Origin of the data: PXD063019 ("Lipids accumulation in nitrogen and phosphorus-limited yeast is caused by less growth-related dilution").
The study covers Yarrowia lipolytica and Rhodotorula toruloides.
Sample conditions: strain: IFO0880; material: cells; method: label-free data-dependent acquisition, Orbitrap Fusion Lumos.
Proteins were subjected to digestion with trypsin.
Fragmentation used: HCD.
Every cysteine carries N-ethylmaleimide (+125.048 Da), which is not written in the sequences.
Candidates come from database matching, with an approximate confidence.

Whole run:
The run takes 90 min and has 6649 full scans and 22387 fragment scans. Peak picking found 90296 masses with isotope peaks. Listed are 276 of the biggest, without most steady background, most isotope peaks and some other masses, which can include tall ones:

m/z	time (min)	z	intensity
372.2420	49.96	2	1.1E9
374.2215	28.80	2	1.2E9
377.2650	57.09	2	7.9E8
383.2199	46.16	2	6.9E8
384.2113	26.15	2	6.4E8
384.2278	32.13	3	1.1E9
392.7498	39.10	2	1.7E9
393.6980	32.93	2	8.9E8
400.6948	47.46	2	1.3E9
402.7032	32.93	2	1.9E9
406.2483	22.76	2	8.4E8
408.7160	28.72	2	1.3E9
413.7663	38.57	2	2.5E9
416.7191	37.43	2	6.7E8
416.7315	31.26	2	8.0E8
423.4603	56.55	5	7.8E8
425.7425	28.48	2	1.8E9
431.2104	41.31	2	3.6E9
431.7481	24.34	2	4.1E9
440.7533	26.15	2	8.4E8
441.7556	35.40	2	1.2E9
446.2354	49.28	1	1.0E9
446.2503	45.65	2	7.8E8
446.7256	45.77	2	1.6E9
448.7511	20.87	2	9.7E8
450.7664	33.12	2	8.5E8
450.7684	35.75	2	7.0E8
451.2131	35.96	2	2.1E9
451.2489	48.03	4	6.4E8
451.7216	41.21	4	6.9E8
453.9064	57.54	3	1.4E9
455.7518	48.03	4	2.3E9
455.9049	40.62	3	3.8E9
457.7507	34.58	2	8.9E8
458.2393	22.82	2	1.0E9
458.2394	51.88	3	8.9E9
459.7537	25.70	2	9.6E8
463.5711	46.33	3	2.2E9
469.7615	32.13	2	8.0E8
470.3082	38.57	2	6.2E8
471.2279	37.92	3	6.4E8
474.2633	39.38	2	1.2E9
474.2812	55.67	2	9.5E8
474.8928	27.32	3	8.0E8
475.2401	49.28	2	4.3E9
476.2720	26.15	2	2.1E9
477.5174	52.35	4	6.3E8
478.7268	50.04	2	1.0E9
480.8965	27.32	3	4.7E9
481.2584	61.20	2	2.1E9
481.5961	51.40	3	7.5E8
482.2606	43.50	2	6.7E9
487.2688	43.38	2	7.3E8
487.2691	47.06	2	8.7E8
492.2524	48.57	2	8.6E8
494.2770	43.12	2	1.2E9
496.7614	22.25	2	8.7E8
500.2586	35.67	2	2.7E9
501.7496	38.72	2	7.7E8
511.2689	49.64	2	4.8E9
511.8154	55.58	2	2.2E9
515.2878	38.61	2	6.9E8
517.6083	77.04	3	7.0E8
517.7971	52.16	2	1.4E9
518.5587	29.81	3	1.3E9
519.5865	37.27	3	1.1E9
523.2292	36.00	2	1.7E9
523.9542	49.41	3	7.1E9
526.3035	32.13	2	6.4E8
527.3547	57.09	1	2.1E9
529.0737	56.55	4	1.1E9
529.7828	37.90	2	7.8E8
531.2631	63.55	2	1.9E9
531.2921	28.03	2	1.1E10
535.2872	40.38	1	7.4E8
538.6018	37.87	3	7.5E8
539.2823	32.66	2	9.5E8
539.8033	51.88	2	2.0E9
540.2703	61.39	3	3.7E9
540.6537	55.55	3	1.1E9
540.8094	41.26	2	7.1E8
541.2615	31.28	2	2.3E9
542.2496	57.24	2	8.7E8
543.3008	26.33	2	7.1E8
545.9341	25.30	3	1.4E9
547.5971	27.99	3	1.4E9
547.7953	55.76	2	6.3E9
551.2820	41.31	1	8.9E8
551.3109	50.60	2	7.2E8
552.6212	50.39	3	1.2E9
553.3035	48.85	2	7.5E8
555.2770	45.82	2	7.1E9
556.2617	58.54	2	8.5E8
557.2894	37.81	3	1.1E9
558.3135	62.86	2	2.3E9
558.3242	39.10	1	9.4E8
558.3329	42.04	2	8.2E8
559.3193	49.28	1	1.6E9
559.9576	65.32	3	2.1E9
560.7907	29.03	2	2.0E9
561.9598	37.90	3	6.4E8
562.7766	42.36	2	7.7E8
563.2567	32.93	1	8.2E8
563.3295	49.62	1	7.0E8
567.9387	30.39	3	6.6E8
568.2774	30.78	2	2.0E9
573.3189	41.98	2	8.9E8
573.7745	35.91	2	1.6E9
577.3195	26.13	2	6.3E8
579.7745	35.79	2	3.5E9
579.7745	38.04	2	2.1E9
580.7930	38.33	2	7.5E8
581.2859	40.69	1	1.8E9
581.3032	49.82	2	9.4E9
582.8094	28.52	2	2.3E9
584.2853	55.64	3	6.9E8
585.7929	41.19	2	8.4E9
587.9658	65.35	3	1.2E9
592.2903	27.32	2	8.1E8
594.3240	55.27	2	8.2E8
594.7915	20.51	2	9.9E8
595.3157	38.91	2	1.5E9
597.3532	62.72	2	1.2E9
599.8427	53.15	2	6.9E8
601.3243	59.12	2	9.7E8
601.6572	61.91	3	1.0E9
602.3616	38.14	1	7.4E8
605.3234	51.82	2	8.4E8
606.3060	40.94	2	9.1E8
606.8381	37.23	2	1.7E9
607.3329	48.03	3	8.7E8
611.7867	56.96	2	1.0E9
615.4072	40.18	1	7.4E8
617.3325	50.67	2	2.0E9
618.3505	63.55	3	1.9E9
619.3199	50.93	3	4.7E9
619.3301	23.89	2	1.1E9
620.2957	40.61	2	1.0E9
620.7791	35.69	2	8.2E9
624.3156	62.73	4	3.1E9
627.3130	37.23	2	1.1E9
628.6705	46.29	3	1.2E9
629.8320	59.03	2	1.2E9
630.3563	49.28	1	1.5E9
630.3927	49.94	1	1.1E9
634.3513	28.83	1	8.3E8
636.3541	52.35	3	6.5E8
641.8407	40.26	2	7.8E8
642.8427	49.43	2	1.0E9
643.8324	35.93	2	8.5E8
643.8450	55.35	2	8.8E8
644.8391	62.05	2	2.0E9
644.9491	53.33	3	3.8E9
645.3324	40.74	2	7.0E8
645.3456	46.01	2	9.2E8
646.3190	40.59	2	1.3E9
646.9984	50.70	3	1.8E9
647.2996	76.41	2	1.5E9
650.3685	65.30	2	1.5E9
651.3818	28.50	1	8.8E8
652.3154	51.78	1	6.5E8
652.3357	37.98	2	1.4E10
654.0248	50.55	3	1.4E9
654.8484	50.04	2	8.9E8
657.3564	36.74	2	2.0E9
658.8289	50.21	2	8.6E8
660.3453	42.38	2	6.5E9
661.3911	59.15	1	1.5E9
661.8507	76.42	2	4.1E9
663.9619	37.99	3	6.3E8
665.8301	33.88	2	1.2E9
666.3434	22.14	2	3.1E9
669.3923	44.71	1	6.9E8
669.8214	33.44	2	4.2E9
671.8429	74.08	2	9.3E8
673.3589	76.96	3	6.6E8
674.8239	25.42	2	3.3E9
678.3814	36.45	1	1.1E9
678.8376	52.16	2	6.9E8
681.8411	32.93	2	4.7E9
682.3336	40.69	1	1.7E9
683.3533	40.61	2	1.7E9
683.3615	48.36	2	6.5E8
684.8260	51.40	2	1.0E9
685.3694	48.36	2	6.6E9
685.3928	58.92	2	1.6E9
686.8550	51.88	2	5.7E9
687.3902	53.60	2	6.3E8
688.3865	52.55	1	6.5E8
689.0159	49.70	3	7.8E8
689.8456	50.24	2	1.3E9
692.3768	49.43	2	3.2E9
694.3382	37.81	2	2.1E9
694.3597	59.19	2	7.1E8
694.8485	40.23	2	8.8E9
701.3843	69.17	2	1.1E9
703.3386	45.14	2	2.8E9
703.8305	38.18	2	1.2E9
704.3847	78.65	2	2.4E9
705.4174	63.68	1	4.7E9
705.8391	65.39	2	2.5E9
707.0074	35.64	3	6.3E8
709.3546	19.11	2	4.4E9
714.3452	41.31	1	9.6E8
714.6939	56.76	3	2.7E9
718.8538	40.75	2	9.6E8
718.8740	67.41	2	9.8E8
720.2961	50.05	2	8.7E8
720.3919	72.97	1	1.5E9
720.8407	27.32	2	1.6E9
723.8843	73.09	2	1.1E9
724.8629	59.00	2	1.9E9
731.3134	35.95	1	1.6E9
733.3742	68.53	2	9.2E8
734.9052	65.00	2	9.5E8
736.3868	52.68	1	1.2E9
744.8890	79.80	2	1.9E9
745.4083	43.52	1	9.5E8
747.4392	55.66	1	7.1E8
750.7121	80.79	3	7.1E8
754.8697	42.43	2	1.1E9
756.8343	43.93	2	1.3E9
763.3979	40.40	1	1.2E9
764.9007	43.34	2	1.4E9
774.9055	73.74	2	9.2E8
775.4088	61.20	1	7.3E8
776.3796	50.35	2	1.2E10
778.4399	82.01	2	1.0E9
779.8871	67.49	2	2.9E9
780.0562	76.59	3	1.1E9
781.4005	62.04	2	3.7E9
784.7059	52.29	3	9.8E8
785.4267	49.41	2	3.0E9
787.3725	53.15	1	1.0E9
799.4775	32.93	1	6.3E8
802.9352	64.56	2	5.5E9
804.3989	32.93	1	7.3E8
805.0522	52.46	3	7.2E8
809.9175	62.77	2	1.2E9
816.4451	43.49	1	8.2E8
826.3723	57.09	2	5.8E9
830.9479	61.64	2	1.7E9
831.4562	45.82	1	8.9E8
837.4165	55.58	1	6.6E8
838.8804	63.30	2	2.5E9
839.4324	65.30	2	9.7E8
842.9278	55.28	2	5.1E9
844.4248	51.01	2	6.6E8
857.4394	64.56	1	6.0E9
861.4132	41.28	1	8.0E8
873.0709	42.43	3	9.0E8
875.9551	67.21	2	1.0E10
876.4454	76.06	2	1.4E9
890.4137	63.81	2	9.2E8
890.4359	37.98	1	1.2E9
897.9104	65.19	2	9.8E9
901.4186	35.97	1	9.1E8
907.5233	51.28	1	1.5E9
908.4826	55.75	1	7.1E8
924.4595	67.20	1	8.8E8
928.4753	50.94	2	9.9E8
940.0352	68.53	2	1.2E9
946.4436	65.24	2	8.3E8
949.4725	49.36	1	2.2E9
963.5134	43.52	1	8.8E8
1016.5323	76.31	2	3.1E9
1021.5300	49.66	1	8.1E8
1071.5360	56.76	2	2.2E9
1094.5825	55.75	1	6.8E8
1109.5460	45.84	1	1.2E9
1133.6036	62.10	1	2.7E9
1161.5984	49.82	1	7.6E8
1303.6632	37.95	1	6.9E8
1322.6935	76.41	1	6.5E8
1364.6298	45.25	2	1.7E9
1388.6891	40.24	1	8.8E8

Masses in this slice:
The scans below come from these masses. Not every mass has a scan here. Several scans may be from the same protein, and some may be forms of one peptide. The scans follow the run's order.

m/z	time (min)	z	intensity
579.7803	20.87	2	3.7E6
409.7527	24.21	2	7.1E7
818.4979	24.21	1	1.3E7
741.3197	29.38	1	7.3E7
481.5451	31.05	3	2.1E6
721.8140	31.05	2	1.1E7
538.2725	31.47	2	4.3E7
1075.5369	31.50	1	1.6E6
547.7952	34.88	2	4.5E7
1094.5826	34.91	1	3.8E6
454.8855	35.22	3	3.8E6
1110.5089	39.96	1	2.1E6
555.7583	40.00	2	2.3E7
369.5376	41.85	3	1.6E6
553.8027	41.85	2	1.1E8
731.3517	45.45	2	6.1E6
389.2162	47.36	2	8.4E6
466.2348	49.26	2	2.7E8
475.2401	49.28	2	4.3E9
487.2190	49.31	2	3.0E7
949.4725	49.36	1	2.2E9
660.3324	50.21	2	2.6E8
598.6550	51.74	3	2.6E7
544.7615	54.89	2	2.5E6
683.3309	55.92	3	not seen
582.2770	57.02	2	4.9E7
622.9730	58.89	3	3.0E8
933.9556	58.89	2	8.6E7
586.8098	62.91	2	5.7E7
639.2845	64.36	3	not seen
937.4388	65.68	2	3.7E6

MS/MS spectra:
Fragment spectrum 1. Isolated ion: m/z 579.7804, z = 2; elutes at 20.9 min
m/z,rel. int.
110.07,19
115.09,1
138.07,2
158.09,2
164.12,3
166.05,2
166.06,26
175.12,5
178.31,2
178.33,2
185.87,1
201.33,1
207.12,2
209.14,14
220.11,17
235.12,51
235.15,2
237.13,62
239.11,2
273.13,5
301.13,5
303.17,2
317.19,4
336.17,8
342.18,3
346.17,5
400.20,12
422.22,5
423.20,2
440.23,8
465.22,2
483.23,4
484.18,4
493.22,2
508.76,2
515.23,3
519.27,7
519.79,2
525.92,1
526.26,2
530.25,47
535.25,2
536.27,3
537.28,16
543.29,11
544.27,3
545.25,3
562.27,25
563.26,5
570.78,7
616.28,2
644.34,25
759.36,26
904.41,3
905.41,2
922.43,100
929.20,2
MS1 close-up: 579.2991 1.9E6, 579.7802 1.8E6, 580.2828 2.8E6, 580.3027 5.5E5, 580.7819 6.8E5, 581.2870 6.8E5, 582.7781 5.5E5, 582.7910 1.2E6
ID: VHYDTPEAAR 99%
Protein: Polyadenylate-binding protein (AAT19DRAFT_14549, A0A2T0A8G4)
Fragment matches:
y1+: 175.12
y3+: 317.19
y5+: 543.29
y6+: 644.34
y7+: 759.36
y8+: 922.43
y9++: 530.25
b2+: 237.13
b3+: 400.20
b4+: 515.23
b5+: 616.28
y1-NH3+: 158.09
y5-NH3+: 526.26
y8-H2O+: 904.41
y8-NH3+: 905.41
a2+: 209.14
prec-H2O++: 570.78
int HY-CO: 273.13
int HY: 301.13
H immonium: 110.07

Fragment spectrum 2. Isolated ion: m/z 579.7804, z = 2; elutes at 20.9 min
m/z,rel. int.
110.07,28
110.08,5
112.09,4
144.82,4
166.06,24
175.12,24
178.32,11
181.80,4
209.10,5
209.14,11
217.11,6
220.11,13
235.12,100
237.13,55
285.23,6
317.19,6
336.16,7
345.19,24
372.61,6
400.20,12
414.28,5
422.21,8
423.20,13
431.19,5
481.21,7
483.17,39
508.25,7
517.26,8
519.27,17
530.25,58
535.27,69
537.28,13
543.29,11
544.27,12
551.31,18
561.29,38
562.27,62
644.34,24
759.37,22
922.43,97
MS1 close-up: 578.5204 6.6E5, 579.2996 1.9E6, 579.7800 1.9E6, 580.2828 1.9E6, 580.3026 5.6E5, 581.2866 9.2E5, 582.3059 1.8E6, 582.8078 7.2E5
Same precursor as scan 1 and at about the same time. The peaks in common include that scan's b3+, y1+, y3+, y5+, y6+, y7+, y8+ and y9++.
ID: VHYDTPEAAR 99%
Protein: Polyadenylate-binding protein (AAT19DRAFT_14549, A0A2T0A8G4)
Fragment matches:
y1+: 175.12
y3+: 317.19
y5+: 543.29
y6+: 644.34
y7+: 759.37
y8+: 922.43
y9++: 530.25
b2+: 237.13
b3+: 400.20
a2+: 209.14
H immonium: 110.07
R-NH3 immonium: 112.09

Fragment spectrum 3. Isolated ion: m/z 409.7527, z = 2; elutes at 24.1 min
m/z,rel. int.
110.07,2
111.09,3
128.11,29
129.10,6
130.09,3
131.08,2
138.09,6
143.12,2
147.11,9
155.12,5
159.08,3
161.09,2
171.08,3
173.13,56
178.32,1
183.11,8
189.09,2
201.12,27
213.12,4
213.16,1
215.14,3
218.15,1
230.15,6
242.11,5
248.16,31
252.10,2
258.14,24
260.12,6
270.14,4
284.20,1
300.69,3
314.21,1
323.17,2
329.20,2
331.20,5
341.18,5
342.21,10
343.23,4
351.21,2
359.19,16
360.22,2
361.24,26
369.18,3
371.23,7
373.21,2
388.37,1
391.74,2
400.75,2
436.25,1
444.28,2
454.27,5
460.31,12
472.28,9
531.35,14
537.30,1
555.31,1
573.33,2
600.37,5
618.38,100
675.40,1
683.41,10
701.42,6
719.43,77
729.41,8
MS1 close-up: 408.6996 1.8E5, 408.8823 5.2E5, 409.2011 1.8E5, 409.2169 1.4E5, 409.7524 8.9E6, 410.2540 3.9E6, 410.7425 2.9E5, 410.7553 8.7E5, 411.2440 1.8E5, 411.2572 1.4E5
ID: VTSAVITK 99%
Protein: Polyadenylate-binding protein (AAT19DRAFT_14549, A0A2T0A8G4)
Fragment matches:
y1+: 147.11
y2+: 248.16
y3+: 361.24
y4+: 460.31
y5+: 531.35
y6+: 618.38
y7+: 719.43
y7++: 360.22
b2+: 201.12
b4+: 359.19
y1-H2O+: 129.10
y1-NH3+: 130.09
y2-H2O+: 230.15
y3-H2O+: 343.23
y6-H2O+: 600.37
y6-H2O++: 300.69
y7-H2O+: 701.42
y7-H2O++: 351.21
b2-H2O+: 183.11
b3-H2O+: 270.14
b4-H2O+: 341.18
a2+: 173.13
a4+: 331.20
prec-H2O++: 400.75
int SA-CO: 131.08
int SA: 159.08
int TS-CO: 161.09
int TS-H2O: 171.08
int TS: 189.09
int VI: 213.16
int IT: 215.14
int TSA-H2O: 242.11
int SAV: 258.14
int TSA: 260.12
int AVI: 284.20
int VIT: 314.21
int SAVI: 371.23

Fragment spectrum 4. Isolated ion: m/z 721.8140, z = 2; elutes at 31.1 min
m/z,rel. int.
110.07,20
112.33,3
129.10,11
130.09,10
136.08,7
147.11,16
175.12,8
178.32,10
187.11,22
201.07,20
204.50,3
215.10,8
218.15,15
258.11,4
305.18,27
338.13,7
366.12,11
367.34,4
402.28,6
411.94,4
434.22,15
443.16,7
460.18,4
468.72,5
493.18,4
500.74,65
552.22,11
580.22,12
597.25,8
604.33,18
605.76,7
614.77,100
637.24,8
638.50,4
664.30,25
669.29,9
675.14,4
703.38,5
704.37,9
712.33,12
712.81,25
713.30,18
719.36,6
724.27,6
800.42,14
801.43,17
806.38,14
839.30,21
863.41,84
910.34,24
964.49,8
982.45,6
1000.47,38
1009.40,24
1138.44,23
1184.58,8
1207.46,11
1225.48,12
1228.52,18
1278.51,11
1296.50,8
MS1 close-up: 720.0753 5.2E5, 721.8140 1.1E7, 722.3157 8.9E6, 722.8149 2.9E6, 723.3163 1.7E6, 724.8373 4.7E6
ID: N(+0.98)VCHGSDAVESAK 99%
Protein: Nucleoside diphosphate kinase (FGENESH: predicted gene_7.522, A0A0K3CM94)
Fragment matches:
y1+: 147.11
y2+: 218.15
y3+: 305.18
y4+: 434.22
y6+: 604.33
y7+: 719.36
y8+: 806.38
y9+: 863.41
y10+: 1000.47
y10++: 500.74
y11+: 1228.52
y11++: 614.77
y12++: 664.30
b2+: 215.10
b3+: 443.16
b4+: 580.22
b5+: 637.24
b6+: 724.27
b7+: 839.30
b8+: 910.34
b9+: 1009.40
b10+: 1138.44
b11+: 1225.48
b12+: 1296.50
y1-H2O+: 129.10
y1-NH3+: 130.09
y10-H2O+: 982.45
y11-H2O++: 605.76
b11-H2O+: 1207.46
b12-H2O+: 1278.51
a2+: 187.11
a4+: 552.22
prec-H2O++: 712.81
prec-NH3++: 713.30
int CH-CO: 338.13
int CH: 366.12
H immonium: 110.07

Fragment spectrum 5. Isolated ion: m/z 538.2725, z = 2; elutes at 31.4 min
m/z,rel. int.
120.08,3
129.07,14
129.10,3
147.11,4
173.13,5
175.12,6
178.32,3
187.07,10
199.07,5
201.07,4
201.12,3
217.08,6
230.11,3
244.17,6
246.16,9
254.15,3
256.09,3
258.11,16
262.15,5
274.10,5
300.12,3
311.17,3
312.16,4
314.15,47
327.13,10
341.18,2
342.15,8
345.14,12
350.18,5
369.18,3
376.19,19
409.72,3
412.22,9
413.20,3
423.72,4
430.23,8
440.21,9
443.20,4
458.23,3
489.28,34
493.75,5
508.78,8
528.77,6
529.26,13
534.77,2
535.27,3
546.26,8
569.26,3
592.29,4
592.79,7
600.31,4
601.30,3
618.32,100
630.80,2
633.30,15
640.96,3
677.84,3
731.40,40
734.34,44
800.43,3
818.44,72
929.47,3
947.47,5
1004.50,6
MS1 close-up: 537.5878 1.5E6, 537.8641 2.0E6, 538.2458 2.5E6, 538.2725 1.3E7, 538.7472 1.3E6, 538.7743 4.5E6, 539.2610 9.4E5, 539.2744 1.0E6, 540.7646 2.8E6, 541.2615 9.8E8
ID: AGESIELNSR 99%
Protein: RNA helicase (Rt10032_c01g0117, A0A511K6Y0)
Fragment matches:
y1+: 175.12
y2+: 262.15
y3+: 376.19
y4+: 489.28
y5+: 618.32
y6+: 731.40
y7+: 818.44
y7++: 409.72
y8+: 947.47
y9+: 1004.50
b2+: 129.07
b3+: 258.11
b4+: 345.14
b5+: 458.23
y5-H2O+: 600.31
y5-NH3+: 601.30
y7-H2O+: 800.43
y8-H2O+: 929.47
y9-H2O++: 493.75
b4-H2O+: 327.13
b5-H2O+: 440.21
b6-H2O+: 569.26
a3+: 230.11
a5+: 430.23
prec-H2O++: 529.26
int SI-CO: 173.13
int GE: 187.07
int ES-H2O: 199.07
int SI: 201.12
int ES: 217.08
int GES-H2O: 256.09
int GES: 274.10
Probable second peptide in the scan: CITSGGADAR (2+, m/z 538.25): y2+ 246.16, b2+ 342.15, b3+ 443.20, y6+ 546.26, y7+ 633.30, y8+ 734.34

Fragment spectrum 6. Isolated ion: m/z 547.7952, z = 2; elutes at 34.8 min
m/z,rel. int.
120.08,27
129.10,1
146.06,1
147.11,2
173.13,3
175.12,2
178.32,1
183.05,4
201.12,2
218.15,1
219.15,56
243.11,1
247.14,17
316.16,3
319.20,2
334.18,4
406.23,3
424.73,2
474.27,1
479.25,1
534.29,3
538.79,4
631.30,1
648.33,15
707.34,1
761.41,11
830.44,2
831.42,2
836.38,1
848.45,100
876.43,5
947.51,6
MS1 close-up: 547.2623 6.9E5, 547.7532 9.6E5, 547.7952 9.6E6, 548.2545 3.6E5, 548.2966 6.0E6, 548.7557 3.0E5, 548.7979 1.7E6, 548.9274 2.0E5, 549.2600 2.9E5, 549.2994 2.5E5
ID: FVSLNQSTAK 99%
Protein: RHTO0S06e10704g1_1 (RHTO0S_06e10704g, A0A061B3D4)
Fragment matches:
y1+: 147.11
y2+: 218.15
y3+: 319.20
y4+: 406.23
y5+: 534.29
y6+: 648.33
y7+: 761.41
y8+: 848.45
y8++: 424.73
y9+: 947.51
b2+: 247.14
b3+: 334.18
y1-H2O+: 129.10
y2-NH3+: 201.12
y6-NH3+: 631.30
y8-H2O+: 830.44
y8-NH3+: 831.42
b3-H2O+: 316.16
a2+: 219.15
prec-H2O++: 538.79
int NQ: 243.11
F immonium: 120.08

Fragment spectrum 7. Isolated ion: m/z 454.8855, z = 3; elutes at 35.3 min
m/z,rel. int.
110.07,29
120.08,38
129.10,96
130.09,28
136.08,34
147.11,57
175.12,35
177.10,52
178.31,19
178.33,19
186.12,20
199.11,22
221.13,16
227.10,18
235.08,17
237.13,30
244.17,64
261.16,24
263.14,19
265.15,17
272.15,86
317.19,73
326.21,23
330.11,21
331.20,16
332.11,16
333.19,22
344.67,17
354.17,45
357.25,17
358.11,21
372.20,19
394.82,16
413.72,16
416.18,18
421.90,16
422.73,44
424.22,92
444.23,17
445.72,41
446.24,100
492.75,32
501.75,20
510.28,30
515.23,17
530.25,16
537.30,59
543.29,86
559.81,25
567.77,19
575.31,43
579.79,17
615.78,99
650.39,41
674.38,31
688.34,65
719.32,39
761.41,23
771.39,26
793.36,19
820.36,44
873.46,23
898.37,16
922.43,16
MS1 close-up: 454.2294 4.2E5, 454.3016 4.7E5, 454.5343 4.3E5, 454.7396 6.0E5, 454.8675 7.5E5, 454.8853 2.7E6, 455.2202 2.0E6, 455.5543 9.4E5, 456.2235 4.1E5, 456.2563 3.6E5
Against scan 1, the neutral mass is about 204.09 Da heavier. Recurring here: scan 1's y1+, y3+, y5+, y8+ and y9++. Shifted by that mass: scan 1's b4+ to 719.32 (b6+ here), b5+ to 820.36 (b7+ here).
ID: GFVHYDTPEAAR 99%
Protein: Polyadenylate-binding protein (AAT19DRAFT_14549, A0A2T0A8G4)
Fragment matches:
y1+: 175.12
y3+: 317.19
y4+: 446.24
y5+: 543.29
y5++: 272.15
y8+: 922.43
y9++: 530.25
y10++: 579.79
b6+: 719.32
b7+: 820.36
y5-H2O++: 263.14
a2+: 177.10
int VHYD: 515.23
H immonium: 110.07
F immonium: 120.08
Y immonium: 136.08

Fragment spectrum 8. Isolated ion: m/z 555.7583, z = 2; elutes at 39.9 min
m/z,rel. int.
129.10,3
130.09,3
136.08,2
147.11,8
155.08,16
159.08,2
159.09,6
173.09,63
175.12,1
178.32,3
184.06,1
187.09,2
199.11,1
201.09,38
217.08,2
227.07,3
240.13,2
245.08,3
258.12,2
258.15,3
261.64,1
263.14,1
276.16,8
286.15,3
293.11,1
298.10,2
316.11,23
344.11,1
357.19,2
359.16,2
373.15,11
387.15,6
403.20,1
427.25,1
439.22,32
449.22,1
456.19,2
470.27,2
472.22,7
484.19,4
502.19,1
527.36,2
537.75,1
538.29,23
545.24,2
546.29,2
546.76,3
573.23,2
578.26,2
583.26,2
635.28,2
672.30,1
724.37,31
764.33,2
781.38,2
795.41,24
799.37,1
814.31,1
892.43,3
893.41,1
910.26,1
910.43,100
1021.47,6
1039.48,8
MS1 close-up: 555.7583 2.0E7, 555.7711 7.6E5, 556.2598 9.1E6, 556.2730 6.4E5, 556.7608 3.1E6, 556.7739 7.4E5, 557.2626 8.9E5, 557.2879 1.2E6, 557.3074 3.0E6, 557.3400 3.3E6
ID: AQ(+0.98)DAWVYEK 98%
Protein: Nucleoside diphosphate kinase (FGENESH: predicted gene_7.522, A0A0K3CM94)
Fragment matches:
y1+: 147.11
y2+: 276.16
y3+: 439.22
y4+: 538.29
y5+: 724.37
y6+: 795.41
y7+: 910.43
y8+: 1039.48
b2+: 201.09
b3+: 316.11
b4+: 387.15
b5+: 573.23
b6+: 672.30
y1-H2O+: 129.10
y1-NH3+: 130.09
y2-H2O+: 258.15
y7-H2O+: 892.43
y7-NH3+: 893.41
y8-H2O+: 1021.47
b2-NH3+: 184.06
b3-H2O+: 298.10
a2+: 173.09
a4+: 359.16
a5+: 545.24
prec-H2O++: 546.76
int Q(+0.98)D-CO: 217.08
int Q(+0.98)D: 245.08
int VY: 263.14
int WV: 286.15
int YE: 293.11
int AWV: 357.19
int DAW: 373.15
int WVY: 449.22
int DAWV: 472.22
int Q(+0.98)DAW: 502.19
int WVYE: 578.26
Y immonium: 136.08
W immonium: 159.09

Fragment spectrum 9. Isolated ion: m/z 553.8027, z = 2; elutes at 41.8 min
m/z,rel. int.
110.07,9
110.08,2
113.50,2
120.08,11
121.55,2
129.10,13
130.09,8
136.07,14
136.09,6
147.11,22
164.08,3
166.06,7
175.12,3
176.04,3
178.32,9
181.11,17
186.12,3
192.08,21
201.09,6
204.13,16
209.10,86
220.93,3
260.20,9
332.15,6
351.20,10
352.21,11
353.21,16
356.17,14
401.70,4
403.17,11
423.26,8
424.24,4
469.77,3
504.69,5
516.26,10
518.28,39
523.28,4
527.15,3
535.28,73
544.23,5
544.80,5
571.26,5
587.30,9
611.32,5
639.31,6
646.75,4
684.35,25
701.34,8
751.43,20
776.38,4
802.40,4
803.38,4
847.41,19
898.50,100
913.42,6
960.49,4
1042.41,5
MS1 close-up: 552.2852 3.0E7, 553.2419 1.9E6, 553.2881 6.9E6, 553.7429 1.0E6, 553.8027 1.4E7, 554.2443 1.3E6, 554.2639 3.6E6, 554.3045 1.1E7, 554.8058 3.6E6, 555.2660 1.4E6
ID: AHFTNLYIK 99%
Protein: Polyadenylate-binding protein (AAT19DRAFT_14549, A0A2T0A8G4)
Fragment matches:
y1+: 147.11
y2+: 260.20
y3+: 423.26
y6+: 751.43
y7+: 898.50
y8++: 518.28
b2+: 209.10
b3+: 356.17
b5+: 571.26
b6+: 684.35
b7+: 847.41
b8+: 960.49
y1-H2O+: 129.10
y1-NH3+: 130.09
a2+: 181.11
prec-H2O++: 544.80
H immonium: 110.07
F immonium: 120.08
Y immonium: 136.07

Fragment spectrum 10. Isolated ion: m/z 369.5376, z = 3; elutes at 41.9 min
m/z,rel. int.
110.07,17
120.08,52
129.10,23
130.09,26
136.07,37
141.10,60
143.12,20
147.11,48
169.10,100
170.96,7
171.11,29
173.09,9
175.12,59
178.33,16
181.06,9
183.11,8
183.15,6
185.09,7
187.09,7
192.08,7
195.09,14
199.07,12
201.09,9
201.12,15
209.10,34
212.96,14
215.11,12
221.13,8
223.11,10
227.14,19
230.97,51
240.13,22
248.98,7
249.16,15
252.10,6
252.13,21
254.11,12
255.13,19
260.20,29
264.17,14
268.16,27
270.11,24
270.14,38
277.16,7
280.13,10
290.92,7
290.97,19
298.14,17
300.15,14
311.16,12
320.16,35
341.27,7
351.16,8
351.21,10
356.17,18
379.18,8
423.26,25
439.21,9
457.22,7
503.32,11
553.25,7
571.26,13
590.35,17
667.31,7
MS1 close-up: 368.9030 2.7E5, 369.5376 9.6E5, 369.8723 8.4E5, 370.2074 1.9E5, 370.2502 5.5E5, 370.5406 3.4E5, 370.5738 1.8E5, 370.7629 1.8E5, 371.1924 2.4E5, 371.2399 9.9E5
Same neutral mass as scan 9, at another charge and at about the same time. Recurring here: that scan's b2+, b3+, b5+, y1+, y2+ and y3+.
ID: AHFTNLYIK 99%
Protein: Polyadenylate-binding protein (AAT19DRAFT_14549, A0A2T0A8G4)
Fragment matches:
y1+: 147.11
y2+: 260.20
y3+: 423.26
b2+: 209.10
b3+: 356.17
b4+: 457.22
b5+: 571.26
y1-H2O+: 129.10
y1-NH3+: 130.09
b4-H2O+: 439.21
b5-H2O+: 553.25
b6-NH3+: 667.31
H immonium: 110.07
F immonium: 120.08
Y immonium: 136.07

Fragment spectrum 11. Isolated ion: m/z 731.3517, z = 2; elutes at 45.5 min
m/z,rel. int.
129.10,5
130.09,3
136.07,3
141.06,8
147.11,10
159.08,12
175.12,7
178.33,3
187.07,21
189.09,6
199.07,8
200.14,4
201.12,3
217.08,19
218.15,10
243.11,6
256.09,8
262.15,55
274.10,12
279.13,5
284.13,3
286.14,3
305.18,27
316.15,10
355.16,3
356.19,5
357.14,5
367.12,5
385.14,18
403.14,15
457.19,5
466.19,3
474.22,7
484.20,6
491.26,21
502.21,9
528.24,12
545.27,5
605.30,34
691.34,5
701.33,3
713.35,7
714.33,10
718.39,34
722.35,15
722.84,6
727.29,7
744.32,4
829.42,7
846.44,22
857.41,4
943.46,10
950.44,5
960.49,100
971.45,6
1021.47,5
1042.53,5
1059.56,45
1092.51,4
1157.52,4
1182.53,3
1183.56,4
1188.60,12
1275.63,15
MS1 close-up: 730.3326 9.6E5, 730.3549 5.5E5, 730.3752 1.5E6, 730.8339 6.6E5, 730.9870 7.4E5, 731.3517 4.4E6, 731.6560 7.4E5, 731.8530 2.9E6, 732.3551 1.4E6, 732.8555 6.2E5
ID: GESEVNQLNWSAK 99%
Protein: GPI inositol-deacylase (RHTO0S_08e06040g, A0A061B2W5)
Fragment matches:
y1+: 147.11
y2+: 218.15
y3+: 305.18
y4+: 491.26
y5+: 605.30
y6+: 718.39
y7+: 846.44
y8+: 960.49
y9+: 1059.56
y10+: 1188.60
y11+: 1275.63
b2+: 187.07
b3+: 274.10
b4+: 403.14
b5+: 502.21
b7+: 744.32
b8+: 857.41
b9+: 971.45
b10+: 1157.52
y1-H2O+: 129.10
y1-NH3+: 130.09
y2-H2O+: 200.14
y2-NH3+: 201.12
y7-NH3+: 829.42
y8-NH3+: 943.46
y9-NH3+: 1042.53
b3-H2O+: 256.09
b4-H2O+: 385.14
b5-H2O+: 484.20
b7-NH3+: 727.29
a2+: 159.08
a5+: 474.22
prec-H2O++: 722.35
prec-NH3++: 722.84
int ES-CO: 189.09
int ES-H2O: 199.07
int ES: 217.08
int NQ: 243.11
int SEV: 316.15
int NQL: 356.19

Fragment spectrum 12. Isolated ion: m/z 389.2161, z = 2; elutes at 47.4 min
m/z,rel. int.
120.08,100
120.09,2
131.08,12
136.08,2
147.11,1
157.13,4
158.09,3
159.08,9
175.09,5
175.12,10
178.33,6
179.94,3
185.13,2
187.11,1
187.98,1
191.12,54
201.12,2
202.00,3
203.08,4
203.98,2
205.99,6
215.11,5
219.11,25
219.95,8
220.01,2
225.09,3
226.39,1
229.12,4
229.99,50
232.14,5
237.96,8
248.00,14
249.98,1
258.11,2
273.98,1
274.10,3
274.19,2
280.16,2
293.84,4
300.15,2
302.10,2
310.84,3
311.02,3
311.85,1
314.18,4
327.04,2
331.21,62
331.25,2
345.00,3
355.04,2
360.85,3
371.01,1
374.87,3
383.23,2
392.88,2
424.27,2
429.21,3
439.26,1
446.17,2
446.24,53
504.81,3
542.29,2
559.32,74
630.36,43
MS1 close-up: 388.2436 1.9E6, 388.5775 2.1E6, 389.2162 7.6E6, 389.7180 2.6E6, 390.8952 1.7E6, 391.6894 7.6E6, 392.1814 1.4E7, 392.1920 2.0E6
ID: FAIDVGR 99%
Protein: Nucleoside diphosphate kinase (FGENESH: predicted gene_7.522, A0A0K3CM94)
Fragment matches:
y1+: 175.12
y2+: 232.14
y3+: 331.21
y4+: 446.24
y5+: 559.32
y5++: 280.16
y6+: 630.36
b2+: 219.11
y1-NH3+: 158.09
y2-NH3+: 215.11
y5-NH3+: 542.29
b4-H2O+: 429.21
a2+: 191.12
int AI-CO: 157.13
int AI: 185.13
int ID-CO: 201.12
int ID: 229.12
int AID: 300.15
F immonium: 120.08

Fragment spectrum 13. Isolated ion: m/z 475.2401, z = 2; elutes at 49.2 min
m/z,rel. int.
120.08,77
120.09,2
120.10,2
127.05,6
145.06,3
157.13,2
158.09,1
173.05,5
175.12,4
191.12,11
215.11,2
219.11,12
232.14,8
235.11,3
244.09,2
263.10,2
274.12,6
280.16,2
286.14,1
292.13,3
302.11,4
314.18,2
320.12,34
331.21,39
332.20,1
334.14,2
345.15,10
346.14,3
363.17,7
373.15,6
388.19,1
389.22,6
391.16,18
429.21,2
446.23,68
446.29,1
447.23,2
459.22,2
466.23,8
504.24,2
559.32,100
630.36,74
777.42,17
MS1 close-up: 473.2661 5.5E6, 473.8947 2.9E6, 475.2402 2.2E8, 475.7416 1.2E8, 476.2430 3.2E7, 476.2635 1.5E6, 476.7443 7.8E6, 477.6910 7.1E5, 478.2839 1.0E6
Compared with scan 12, this peptide measures about 172.05 Da heavier. The peaks in common include scan 12's y1+, y2+, y3+, y4+, y5+, y5++ and y6+. Shifted by that mass: scan 12's b2+ to 391.16 (b4+ here).
ID: GDFAIDVGR 99%
Protein: Nucleoside diphosphate kinase (FGENESH: predicted gene_7.522, A0A0K3CM94)
Fragment matches:
y1+: 175.12
y2+: 232.14
y3+: 331.21
y4+: 446.23
y5+: 559.32
y5++: 280.16
y6+: 630.36
y7+: 777.42
y7++: 389.22
b2+: 173.05
b3+: 320.12
b4+: 391.16
b5+: 504.24
y1-NH3+: 158.09
y2-NH3+: 215.11
y3-NH3+: 314.18
y4-NH3+: 429.21
b3-H2O+: 302.11
b4-H2O+: 373.15
a2+: 145.06
a3+: 292.13
a4+: 363.17
prec-H2O++: 466.23
int FA-CO: 191.12
int FA: 219.11
int DF-CO: 235.11
int DF: 263.10
int FAI: 332.20
int DFA: 334.14
F immonium: 120.08

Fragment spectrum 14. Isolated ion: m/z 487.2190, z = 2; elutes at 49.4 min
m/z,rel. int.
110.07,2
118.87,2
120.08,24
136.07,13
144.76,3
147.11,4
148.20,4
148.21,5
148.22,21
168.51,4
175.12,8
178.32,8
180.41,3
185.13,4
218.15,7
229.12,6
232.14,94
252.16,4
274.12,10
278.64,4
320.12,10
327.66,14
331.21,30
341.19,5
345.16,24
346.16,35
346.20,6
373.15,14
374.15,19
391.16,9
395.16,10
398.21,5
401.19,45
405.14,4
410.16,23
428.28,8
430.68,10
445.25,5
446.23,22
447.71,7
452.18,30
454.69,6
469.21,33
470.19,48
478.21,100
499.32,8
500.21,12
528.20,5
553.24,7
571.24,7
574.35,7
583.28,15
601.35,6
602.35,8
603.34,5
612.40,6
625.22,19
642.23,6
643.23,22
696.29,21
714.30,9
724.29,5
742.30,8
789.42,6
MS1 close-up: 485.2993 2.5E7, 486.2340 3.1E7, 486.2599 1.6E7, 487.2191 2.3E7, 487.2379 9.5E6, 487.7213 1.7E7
Against scan 13, the neutral mass is about 23.96 Da heavier. The peaks in common include scan 13's b3+, b4+, y1+, y2+ and y3+. Moved by the same mass, divided by the ion's charge: scan 13's y4+ to 470.19, y5+ to 583.28, y7++ to 401.19.
ID: GDFAIDVGR with an aluminium ion in place of three protons (+23.958 Da) (unlocalised) 90%
Protein: Nucleoside diphosphate kinase (FGENESH: predicted gene_7.522, A0A0K3CM94)
Fragment matches:
y1+: 175.12
y2+: 232.14
y3+: 331.21
y4+: 470.19
y5+: 583.28
y6++: 327.66
y7++: 401.19
b3+: 320.12
b4+: 391.16
b6+: 643.23
b7+: 742.30
y4-H2O+: 452.18
b4-H2O+: 373.15
b6-H2O+: 625.22
b7-H2O+: 724.29
a7+: 714.30
prec-H2O++: 478.21
int AI: 185.13
F immonium: 120.08

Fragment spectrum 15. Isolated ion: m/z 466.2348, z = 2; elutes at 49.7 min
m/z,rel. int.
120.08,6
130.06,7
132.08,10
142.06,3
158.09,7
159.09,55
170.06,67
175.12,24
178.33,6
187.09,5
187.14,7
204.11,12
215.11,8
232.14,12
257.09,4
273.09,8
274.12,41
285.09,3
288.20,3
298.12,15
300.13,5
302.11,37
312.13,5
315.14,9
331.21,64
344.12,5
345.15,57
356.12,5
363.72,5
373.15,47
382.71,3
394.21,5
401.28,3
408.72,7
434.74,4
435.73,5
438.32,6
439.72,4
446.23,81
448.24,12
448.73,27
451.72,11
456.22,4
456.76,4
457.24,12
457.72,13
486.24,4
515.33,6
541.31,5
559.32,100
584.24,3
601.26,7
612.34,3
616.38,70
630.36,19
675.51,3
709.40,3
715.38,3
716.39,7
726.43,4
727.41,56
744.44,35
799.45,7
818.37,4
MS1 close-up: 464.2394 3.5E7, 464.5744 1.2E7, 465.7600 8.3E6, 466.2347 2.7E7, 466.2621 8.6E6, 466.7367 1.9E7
Compared with scan 13, the neutral mass is about 18.01 Da lighter. The peaks in common include that scan's y1+, y2+, y3+, y4+, y5+ and y6+. Shifted by that mass: scan 13's b3+ to 302.11, b4+ to 373.15, b5+ to 486.24.
ID: GD(-18.01)FAIDVGR 85%
Protein: Nucleoside diphosphate kinase (FGENESH: predicted gene_7.522, A0A0K3CM94)
Fragment matches:
y1+: 175.12
y2+: 232.14
y3+: 331.21
y4+: 446.23
y5+: 559.32
y6+: 630.36
b3+: 302.11
b4+: 373.15
b5+: 486.24
b6+: 601.26
y1-NH3+: 158.09
y2-NH3+: 215.11
y5-H2O+: 541.31
y6-H2O+: 612.34
a3+: 274.12
a4+: 345.15
prec-NH3++: 457.72
F immonium: 120.08

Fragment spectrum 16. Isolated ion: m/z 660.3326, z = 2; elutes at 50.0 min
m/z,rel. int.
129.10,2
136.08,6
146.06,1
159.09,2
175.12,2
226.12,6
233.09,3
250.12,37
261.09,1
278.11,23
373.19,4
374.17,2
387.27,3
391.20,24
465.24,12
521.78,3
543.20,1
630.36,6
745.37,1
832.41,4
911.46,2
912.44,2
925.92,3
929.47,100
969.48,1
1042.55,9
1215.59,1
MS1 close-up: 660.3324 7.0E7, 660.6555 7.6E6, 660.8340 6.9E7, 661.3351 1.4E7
ID: NYLPSDQDVLR 50% or NYIPSDQDVLR 50%
Protein: RHTO0S06e10704g1_1 (RHTO0S_06e10704g, A0A061B3D4)
Fragment matches (best match):
y1+: 175.12
y3+: 387.27
y5+: 630.36
y7+: 832.41
y8+: 929.47
y8++: 465.24
y9+: 1042.55
y9++: 521.78
b2+: 278.11
b3+: 391.20
y8-H2O+: 911.46
y8-NH3+: 912.44
b2-NH3+: 261.09
b3-H2O+: 373.19
b3-NH3+: 374.17
a2+: 250.12
Y immonium: 136.08

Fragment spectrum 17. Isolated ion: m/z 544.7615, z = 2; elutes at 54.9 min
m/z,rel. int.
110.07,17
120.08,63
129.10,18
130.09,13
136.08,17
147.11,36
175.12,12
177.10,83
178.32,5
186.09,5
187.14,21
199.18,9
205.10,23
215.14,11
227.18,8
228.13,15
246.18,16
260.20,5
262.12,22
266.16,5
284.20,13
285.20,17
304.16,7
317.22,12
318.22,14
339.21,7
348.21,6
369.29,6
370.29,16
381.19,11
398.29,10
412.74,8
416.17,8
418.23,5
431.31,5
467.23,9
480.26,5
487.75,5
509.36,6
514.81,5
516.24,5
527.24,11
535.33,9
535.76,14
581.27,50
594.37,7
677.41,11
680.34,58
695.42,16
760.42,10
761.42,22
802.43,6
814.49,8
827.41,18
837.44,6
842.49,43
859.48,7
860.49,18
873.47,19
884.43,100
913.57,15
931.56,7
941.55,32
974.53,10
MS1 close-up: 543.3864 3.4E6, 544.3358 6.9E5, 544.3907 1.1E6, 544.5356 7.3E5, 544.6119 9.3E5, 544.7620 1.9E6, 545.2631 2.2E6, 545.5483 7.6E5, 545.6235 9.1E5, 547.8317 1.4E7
ID: GFGFVNYER 99%
Protein: Polyadenylate-binding protein (AAT19DRAFT_14549, A0A2T0A8G4)
Fragment matches:
y1+: 175.12
y2+: 304.16
y3+: 467.23
y4+: 581.27
y5+: 680.34
y6+: 827.41
y7+: 884.43
b2+: 205.10
b3+: 262.12
a2+: 177.10
prec-H2O++: 535.76
F immonium: 120.08
Y immonium: 136.08

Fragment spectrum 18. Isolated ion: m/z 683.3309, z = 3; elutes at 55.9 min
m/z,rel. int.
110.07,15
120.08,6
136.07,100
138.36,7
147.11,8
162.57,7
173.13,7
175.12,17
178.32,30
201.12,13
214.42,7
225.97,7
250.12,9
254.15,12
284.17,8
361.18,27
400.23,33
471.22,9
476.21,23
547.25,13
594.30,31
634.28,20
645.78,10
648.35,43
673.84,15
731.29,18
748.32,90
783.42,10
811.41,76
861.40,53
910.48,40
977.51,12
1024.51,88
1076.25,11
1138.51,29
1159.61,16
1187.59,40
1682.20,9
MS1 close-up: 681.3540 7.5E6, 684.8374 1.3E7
ID: RSLGYAYVNYLNSADGER 99%
Protein: Polyadenylate-binding protein (AAT19DRAFT_14549, A0A2T0A8G4)
Fragment matches:
y1+: 175.12
y3+: 361.18
y4+: 476.21
y5+: 547.25
y6+: 634.28
y7+: 748.32
y8+: 861.40
y10+: 1138.51
b6+: 648.35
b7+: 811.41
b8+: 910.48
b9+: 1024.51
b10+: 1187.59
b10++: 594.30
y7-NH3+: 731.29
a7+: 783.42
int SL-CO: 173.13
int SL: 201.12
Y immonium: 136.07

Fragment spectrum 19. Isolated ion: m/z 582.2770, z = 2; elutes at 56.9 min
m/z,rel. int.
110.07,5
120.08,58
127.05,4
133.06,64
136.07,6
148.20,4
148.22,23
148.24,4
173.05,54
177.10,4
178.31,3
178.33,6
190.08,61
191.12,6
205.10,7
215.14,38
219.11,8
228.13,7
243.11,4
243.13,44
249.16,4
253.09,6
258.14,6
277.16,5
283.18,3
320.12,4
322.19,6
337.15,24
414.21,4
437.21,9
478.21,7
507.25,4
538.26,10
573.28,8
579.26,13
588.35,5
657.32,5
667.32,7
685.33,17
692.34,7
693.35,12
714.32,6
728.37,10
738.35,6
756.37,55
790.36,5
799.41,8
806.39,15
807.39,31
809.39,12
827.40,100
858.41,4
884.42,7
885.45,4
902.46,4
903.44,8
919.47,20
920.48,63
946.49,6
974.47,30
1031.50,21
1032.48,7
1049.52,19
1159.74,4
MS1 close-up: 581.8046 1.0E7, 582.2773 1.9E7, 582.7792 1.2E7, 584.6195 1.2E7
ID: ALHDTFAAFGN 99%
Protein: Polyadenylate-binding protein (AAT19DRAFT_14549, A0A2T0A8G4)
Fragment matches:
y1+: 133.06
y2+: 190.08
y3+: 337.15
b3+: 322.19
b4+: 437.21
b5+: 538.26
b6+: 685.33
b7+: 756.37
b8+: 827.40
b8++: 414.21
b9+: 974.47
b10+: 1031.50
y2-NH3+: 173.05
y3-NH3+: 320.12
b6-H2O+: 667.32
b7-H2O+: 738.35
b8-H2O+: 809.39
b10-H2O++: 507.25
a7+: 728.37
a8+: 799.41
int FG-CO: 177.10
int FA-CO: 191.12
int FG: 205.10
int FA: 219.11
int HD: 253.09
H immonium: 110.07
F immonium: 120.08

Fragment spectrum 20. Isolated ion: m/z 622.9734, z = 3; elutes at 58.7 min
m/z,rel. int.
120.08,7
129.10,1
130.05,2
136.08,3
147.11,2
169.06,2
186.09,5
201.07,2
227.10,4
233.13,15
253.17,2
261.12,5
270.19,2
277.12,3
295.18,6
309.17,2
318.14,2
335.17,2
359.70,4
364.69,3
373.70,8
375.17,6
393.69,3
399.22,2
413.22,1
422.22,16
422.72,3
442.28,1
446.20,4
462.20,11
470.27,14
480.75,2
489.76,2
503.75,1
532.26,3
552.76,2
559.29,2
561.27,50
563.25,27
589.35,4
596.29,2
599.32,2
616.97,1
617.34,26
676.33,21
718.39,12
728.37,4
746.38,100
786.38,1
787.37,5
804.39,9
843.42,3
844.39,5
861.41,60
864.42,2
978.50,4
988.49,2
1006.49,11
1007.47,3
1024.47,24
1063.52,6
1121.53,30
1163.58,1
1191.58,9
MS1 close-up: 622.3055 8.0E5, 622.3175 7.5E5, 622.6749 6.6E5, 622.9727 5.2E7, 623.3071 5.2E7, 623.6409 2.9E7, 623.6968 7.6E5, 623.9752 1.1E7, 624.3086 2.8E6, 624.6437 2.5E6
ID: LRAEFEPYGQITSCK 99%
Protein: Polyadenylate-binding protein (AAT19DRAFT_14549, A0A2T0A8G4)
Fragment matches:
y1+: 147.11
y2+: 375.17
y3+: 462.20
y4+: 563.25
y5+: 676.33
y6+: 804.39
y7+: 861.41
y8+: 1024.47
y9+: 1121.53
y9++: 561.27
b2+: 270.19
b4+: 470.27
b5+: 617.34
b5++: 309.17
b6+: 746.38
b6++: 373.70
b7++: 422.22
b8+: 1006.49
b8++: 503.75
b9+: 1063.52
b9++: 532.26
b10+: 1191.58
b10++: 596.29
y1-H2O+: 129.10
y6-H2O+: 786.38
y6-NH3+: 787.37
y6-H2O++: 393.69
y7-NH3+: 844.39
y9-NH3++: 552.76
b2-NH3+: 253.17
b6-H2O+: 728.37
b6-H2O++: 364.69
b7-H2O++: 413.22
b8-H2O+: 988.49
a4+: 442.28
a5+: 589.35
a6+: 718.39
a8+: 978.50
a10+: 1163.58
prec-H2O+++: 616.97
int GQ: 186.09
int EP: 227.10
int PY-CO: 233.13
int PY: 261.12
int EF: 277.12
int PYG: 318.14
int PYGQ: 446.20
int PYGQI: 559.29
F immonium: 120.08
Y immonium: 136.08

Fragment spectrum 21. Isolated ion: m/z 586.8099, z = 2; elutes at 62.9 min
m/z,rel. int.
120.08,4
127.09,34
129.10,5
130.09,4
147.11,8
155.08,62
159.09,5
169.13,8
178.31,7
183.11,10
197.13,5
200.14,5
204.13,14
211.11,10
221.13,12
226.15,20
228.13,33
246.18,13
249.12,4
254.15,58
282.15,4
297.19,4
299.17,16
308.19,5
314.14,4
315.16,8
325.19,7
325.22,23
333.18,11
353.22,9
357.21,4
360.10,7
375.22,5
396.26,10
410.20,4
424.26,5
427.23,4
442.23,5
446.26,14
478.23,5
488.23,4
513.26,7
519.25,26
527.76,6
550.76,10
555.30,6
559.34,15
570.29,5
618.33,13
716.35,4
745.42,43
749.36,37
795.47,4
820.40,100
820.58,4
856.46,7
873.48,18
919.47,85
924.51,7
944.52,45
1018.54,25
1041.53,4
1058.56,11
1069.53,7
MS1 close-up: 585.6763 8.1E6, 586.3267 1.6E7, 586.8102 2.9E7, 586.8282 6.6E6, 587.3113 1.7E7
ID: GPVVAMVWEGK 99%
Protein: Nucleoside diphosphate kinase (FGENESH: predicted gene_7.522, A0A0K3CM94)
Fragment matches:
y1+: 147.11
y2+: 204.13
y3+: 333.18
y4+: 519.25
y5+: 618.33
y6+: 749.36
y7+: 820.40
y8+: 919.47
y9+: 1018.54
b2+: 155.08
b3+: 254.15
b4+: 353.22
y1-H2O+: 129.10
y1-NH3+: 130.09
y3-H2O+: 315.16
a2+: 127.09
a3+: 226.15
a4+: 325.22
int PV-CO: 169.13
int PV: 197.13
int AMVW: 488.23
W immonium: 159.09

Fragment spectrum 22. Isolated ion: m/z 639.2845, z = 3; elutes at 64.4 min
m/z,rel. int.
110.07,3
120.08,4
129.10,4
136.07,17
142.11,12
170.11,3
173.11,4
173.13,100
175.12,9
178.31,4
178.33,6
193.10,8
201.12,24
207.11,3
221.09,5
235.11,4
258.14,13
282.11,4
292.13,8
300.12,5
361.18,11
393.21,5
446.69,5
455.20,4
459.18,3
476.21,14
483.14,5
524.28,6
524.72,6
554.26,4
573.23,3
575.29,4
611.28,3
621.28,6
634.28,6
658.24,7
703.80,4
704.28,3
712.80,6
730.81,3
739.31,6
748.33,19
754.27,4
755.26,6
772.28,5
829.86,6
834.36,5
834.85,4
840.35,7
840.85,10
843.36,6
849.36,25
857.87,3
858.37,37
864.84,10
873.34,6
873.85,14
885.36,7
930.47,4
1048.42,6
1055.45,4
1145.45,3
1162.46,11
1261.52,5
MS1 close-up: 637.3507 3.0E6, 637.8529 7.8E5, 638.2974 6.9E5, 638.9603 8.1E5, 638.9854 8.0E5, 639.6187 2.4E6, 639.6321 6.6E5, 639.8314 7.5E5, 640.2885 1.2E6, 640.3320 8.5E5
ID: SLGYAYVNYLNSADGER, carrying an aluminium ion in place of three protons (+23.958 Da) at an undetermined site 90%
Protein: Polyadenylate-binding protein (AAT19DRAFT_14549, A0A2T0A8G4)
Fragment matches:
y1+: 175.12
y3+: 361.18
y6+: 658.24
y7+: 772.28
y8+: 885.36
y9+: 1048.42
y9++: 524.72
y10+: 1162.46
y11+: 1261.52
y12++: 712.80
y13++: 748.33
y14++: 829.86
y15++: 858.37
b2+: 201.12
b3+: 258.14
y4-NH3+: 483.14
y7-H2O+: 754.27
y7-NH3+: 755.26
y10-NH3+: 1145.45
y10-NH3++: 573.23
y12-H2O++: 703.80
y12-NH3++: 704.28
y13-H2O++: 739.31
y15-H2O++: 849.36
a2+: 173.13
int GY-CO: 193.10
int YA-CO: 207.11
int GY: 221.09
int YA: 235.11
int GYA: 292.13
Y immonium: 136.07

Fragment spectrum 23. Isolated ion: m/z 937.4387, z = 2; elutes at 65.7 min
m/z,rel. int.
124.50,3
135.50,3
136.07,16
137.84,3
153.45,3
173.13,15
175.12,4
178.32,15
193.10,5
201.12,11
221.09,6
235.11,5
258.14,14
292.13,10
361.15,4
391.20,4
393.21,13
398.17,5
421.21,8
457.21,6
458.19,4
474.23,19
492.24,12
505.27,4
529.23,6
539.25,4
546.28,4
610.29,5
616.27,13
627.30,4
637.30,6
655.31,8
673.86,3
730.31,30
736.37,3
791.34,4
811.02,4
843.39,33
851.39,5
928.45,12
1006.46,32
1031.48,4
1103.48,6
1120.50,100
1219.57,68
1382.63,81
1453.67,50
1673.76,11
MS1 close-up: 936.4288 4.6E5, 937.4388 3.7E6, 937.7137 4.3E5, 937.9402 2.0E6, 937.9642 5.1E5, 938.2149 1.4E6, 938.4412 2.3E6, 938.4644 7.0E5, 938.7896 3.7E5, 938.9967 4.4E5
Compared with scan 22, the neutral mass is about 41.97 Da lighter. Recurring here: that scan's b2+, b3+ and y1+. Shifted by that mass: scan 22's y6+ to 616.27, y7+ to 730.31, y8+ to 843.39, y9+ to 1006.46, y10+ to 1120.50.
ID: SLGYAYVNYLNSAD(-18.01)GER 55% or SLGYAYVNYLNSADGE(-18.01)R 30%
Protein: Polyadenylate-binding protein (AAT19DRAFT_14549, A0A2T0A8G4)
Fragment matches (best match):
y1+: 175.12
y4+: 458.19
y5+: 529.23
y6+: 616.27
y7+: 730.31
y8+: 843.39
y9+: 1006.46
y10+: 1120.50
y11+: 1219.57
y11++: 610.29
y12+: 1382.63
y13+: 1453.67
y15+: 1673.76
b2+: 201.12
b3+: 258.14
b4+: 421.21
b5+: 492.24
b6+: 655.31
b9+: 1031.48
y10-NH3+: 1103.48
b5-H2O+: 474.23
b6-H2O+: 637.30
b7-H2O+: 736.37
b8-NH3+: 851.39
a2+: 173.13
a4+: 393.21
int GY-CO: 193.10
int GY: 221.09
int YA: 235.11
int GYA: 292.13
int NYL: 391.20
int YAY: 398.17
Y immonium: 136.07

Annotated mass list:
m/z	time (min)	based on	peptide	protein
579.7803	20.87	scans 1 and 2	VHYDTPEAAR	Polyadenylate-binding protein (A0A2T0A8G4)
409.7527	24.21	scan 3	VTSAVITK	Polyadenylate-binding protein (A0A2T0A8G4)
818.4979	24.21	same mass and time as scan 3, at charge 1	VTSAVITK	Polyadenylate-binding protein (A0A2T0A8G4)
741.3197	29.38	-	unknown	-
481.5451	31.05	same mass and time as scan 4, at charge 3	N(+0.98)VCHGSDAVESAK	Nucleoside diphosphate kinase (A0A0K3CM94)
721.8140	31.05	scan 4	N(+0.98)VCHGSDAVESAK	Nucleoside diphosphate kinase (A0A0K3CM94)
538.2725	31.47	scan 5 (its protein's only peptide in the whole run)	AGESIELNSR	RNA helicase (A0A511K6Y0) (rests on one peptide)
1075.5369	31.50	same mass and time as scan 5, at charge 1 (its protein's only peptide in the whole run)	AGESIELNSR	RNA helicase (A0A511K6Y0) (rests on one peptide)
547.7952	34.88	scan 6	FVSLNQSTAK	RHTO0S06e10704g1_1 (A0A061B3D4)
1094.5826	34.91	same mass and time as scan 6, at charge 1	FVSLNQSTAK	RHTO0S06e10704g1_1 (A0A061B3D4)
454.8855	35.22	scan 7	GFVHYDTPEAAR	Polyadenylate-binding protein (A0A2T0A8G4)
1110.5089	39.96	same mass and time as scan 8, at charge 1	AQ(+0.98)DAWVYEK	Nucleoside diphosphate kinase (A0A0K3CM94)
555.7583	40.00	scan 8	AQ(+0.98)DAWVYEK	Nucleoside diphosphate kinase (A0A0K3CM94)
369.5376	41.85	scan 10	AHFTNLYIK	Polyadenylate-binding protein (A0A2T0A8G4)
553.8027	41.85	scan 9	AHFTNLYIK	Polyadenylate-binding protein (A0A2T0A8G4)
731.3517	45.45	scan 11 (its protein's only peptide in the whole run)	GESEVNQLNWSAK	GPI inositol-deacylase (A0A061B2W5) (rests on one peptide)
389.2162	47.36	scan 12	FAIDVGR	Nucleoside diphosphate kinase (A0A0K3CM94)
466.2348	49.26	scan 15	GD(-18.01)FAIDVGR	Nucleoside diphosphate kinase (A0A0K3CM94)
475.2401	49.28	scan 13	GDFAIDVGR	Nucleoside diphosphate kinase (A0A0K3CM94)
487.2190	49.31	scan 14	GDFAIDVGR with an aluminium ion in place of three protons (+23.958 Da) (unlocalised)	Nucleoside diphosphate kinase (A0A0K3CM94)
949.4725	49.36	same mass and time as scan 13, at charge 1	GDFAIDVGR	Nucleoside diphosphate kinase (A0A0K3CM94)
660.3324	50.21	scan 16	NYLPSDQDVLR (I or L uncertain)	RHTO0S06e10704g1_1 (A0A061B3D4)
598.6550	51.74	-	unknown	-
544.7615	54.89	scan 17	GFGFVNYER	Polyadenylate-binding protein (A0A2T0A8G4)
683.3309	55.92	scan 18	RSLGYAYVNYLNSADGER	Polyadenylate-binding protein (A0A2T0A8G4)
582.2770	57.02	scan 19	ALHDTFAAFGN	Polyadenylate-binding protein (A0A2T0A8G4)
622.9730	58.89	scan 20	LRAEFEPYGQITSCK	Polyadenylate-binding protein (A0A2T0A8G4)
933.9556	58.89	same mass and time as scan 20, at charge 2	LRAEFEPYGQITSCK	Polyadenylate-binding protein (A0A2T0A8G4)
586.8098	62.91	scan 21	GPVVAMVWEGK	Nucleoside diphosphate kinase (A0A0K3CM94)
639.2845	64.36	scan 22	SLGYAYVNYLNSADGER with an aluminium ion in place of three protons (+23.958 Da) (unlocalised)	Polyadenylate-binding protein (A0A2T0A8G4)
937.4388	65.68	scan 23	SLGYAYVNYLNSAD(-18.01)GER (site uncertain)	Polyadenylate-binding protein (A0A2T0A8G4)

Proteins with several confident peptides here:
- Scans 1, 2, 3, 7, 9, 10, 17, 18, 19, 20, 22 and 23: 9 peptides of Polyadenylate-binding protein (AAT19DRAFT_14549, A0A2T0A8G4). These scans cover residues 112-129, 176-186, 204-215, 251-259, 280-287, 295-303 and 373-387 of its 715 residues.
- Scans 4, 8, 12, 13, 14, 15 and 21: 5 peptides of Nucleoside diphosphate kinase (FGENESH: predicted gene_7.522, A0A0K3CM94). These scans cover residues 68-78, 103-124 and 141-149 of its 149 residues.
- Scans 6 and 16: 2 peptides of RHTO0S06e10704g1_1 (RHTO0S_06e10704g, A0A061B3D4). These scans cover residues 167-177 and 308-317 of its 354 residues.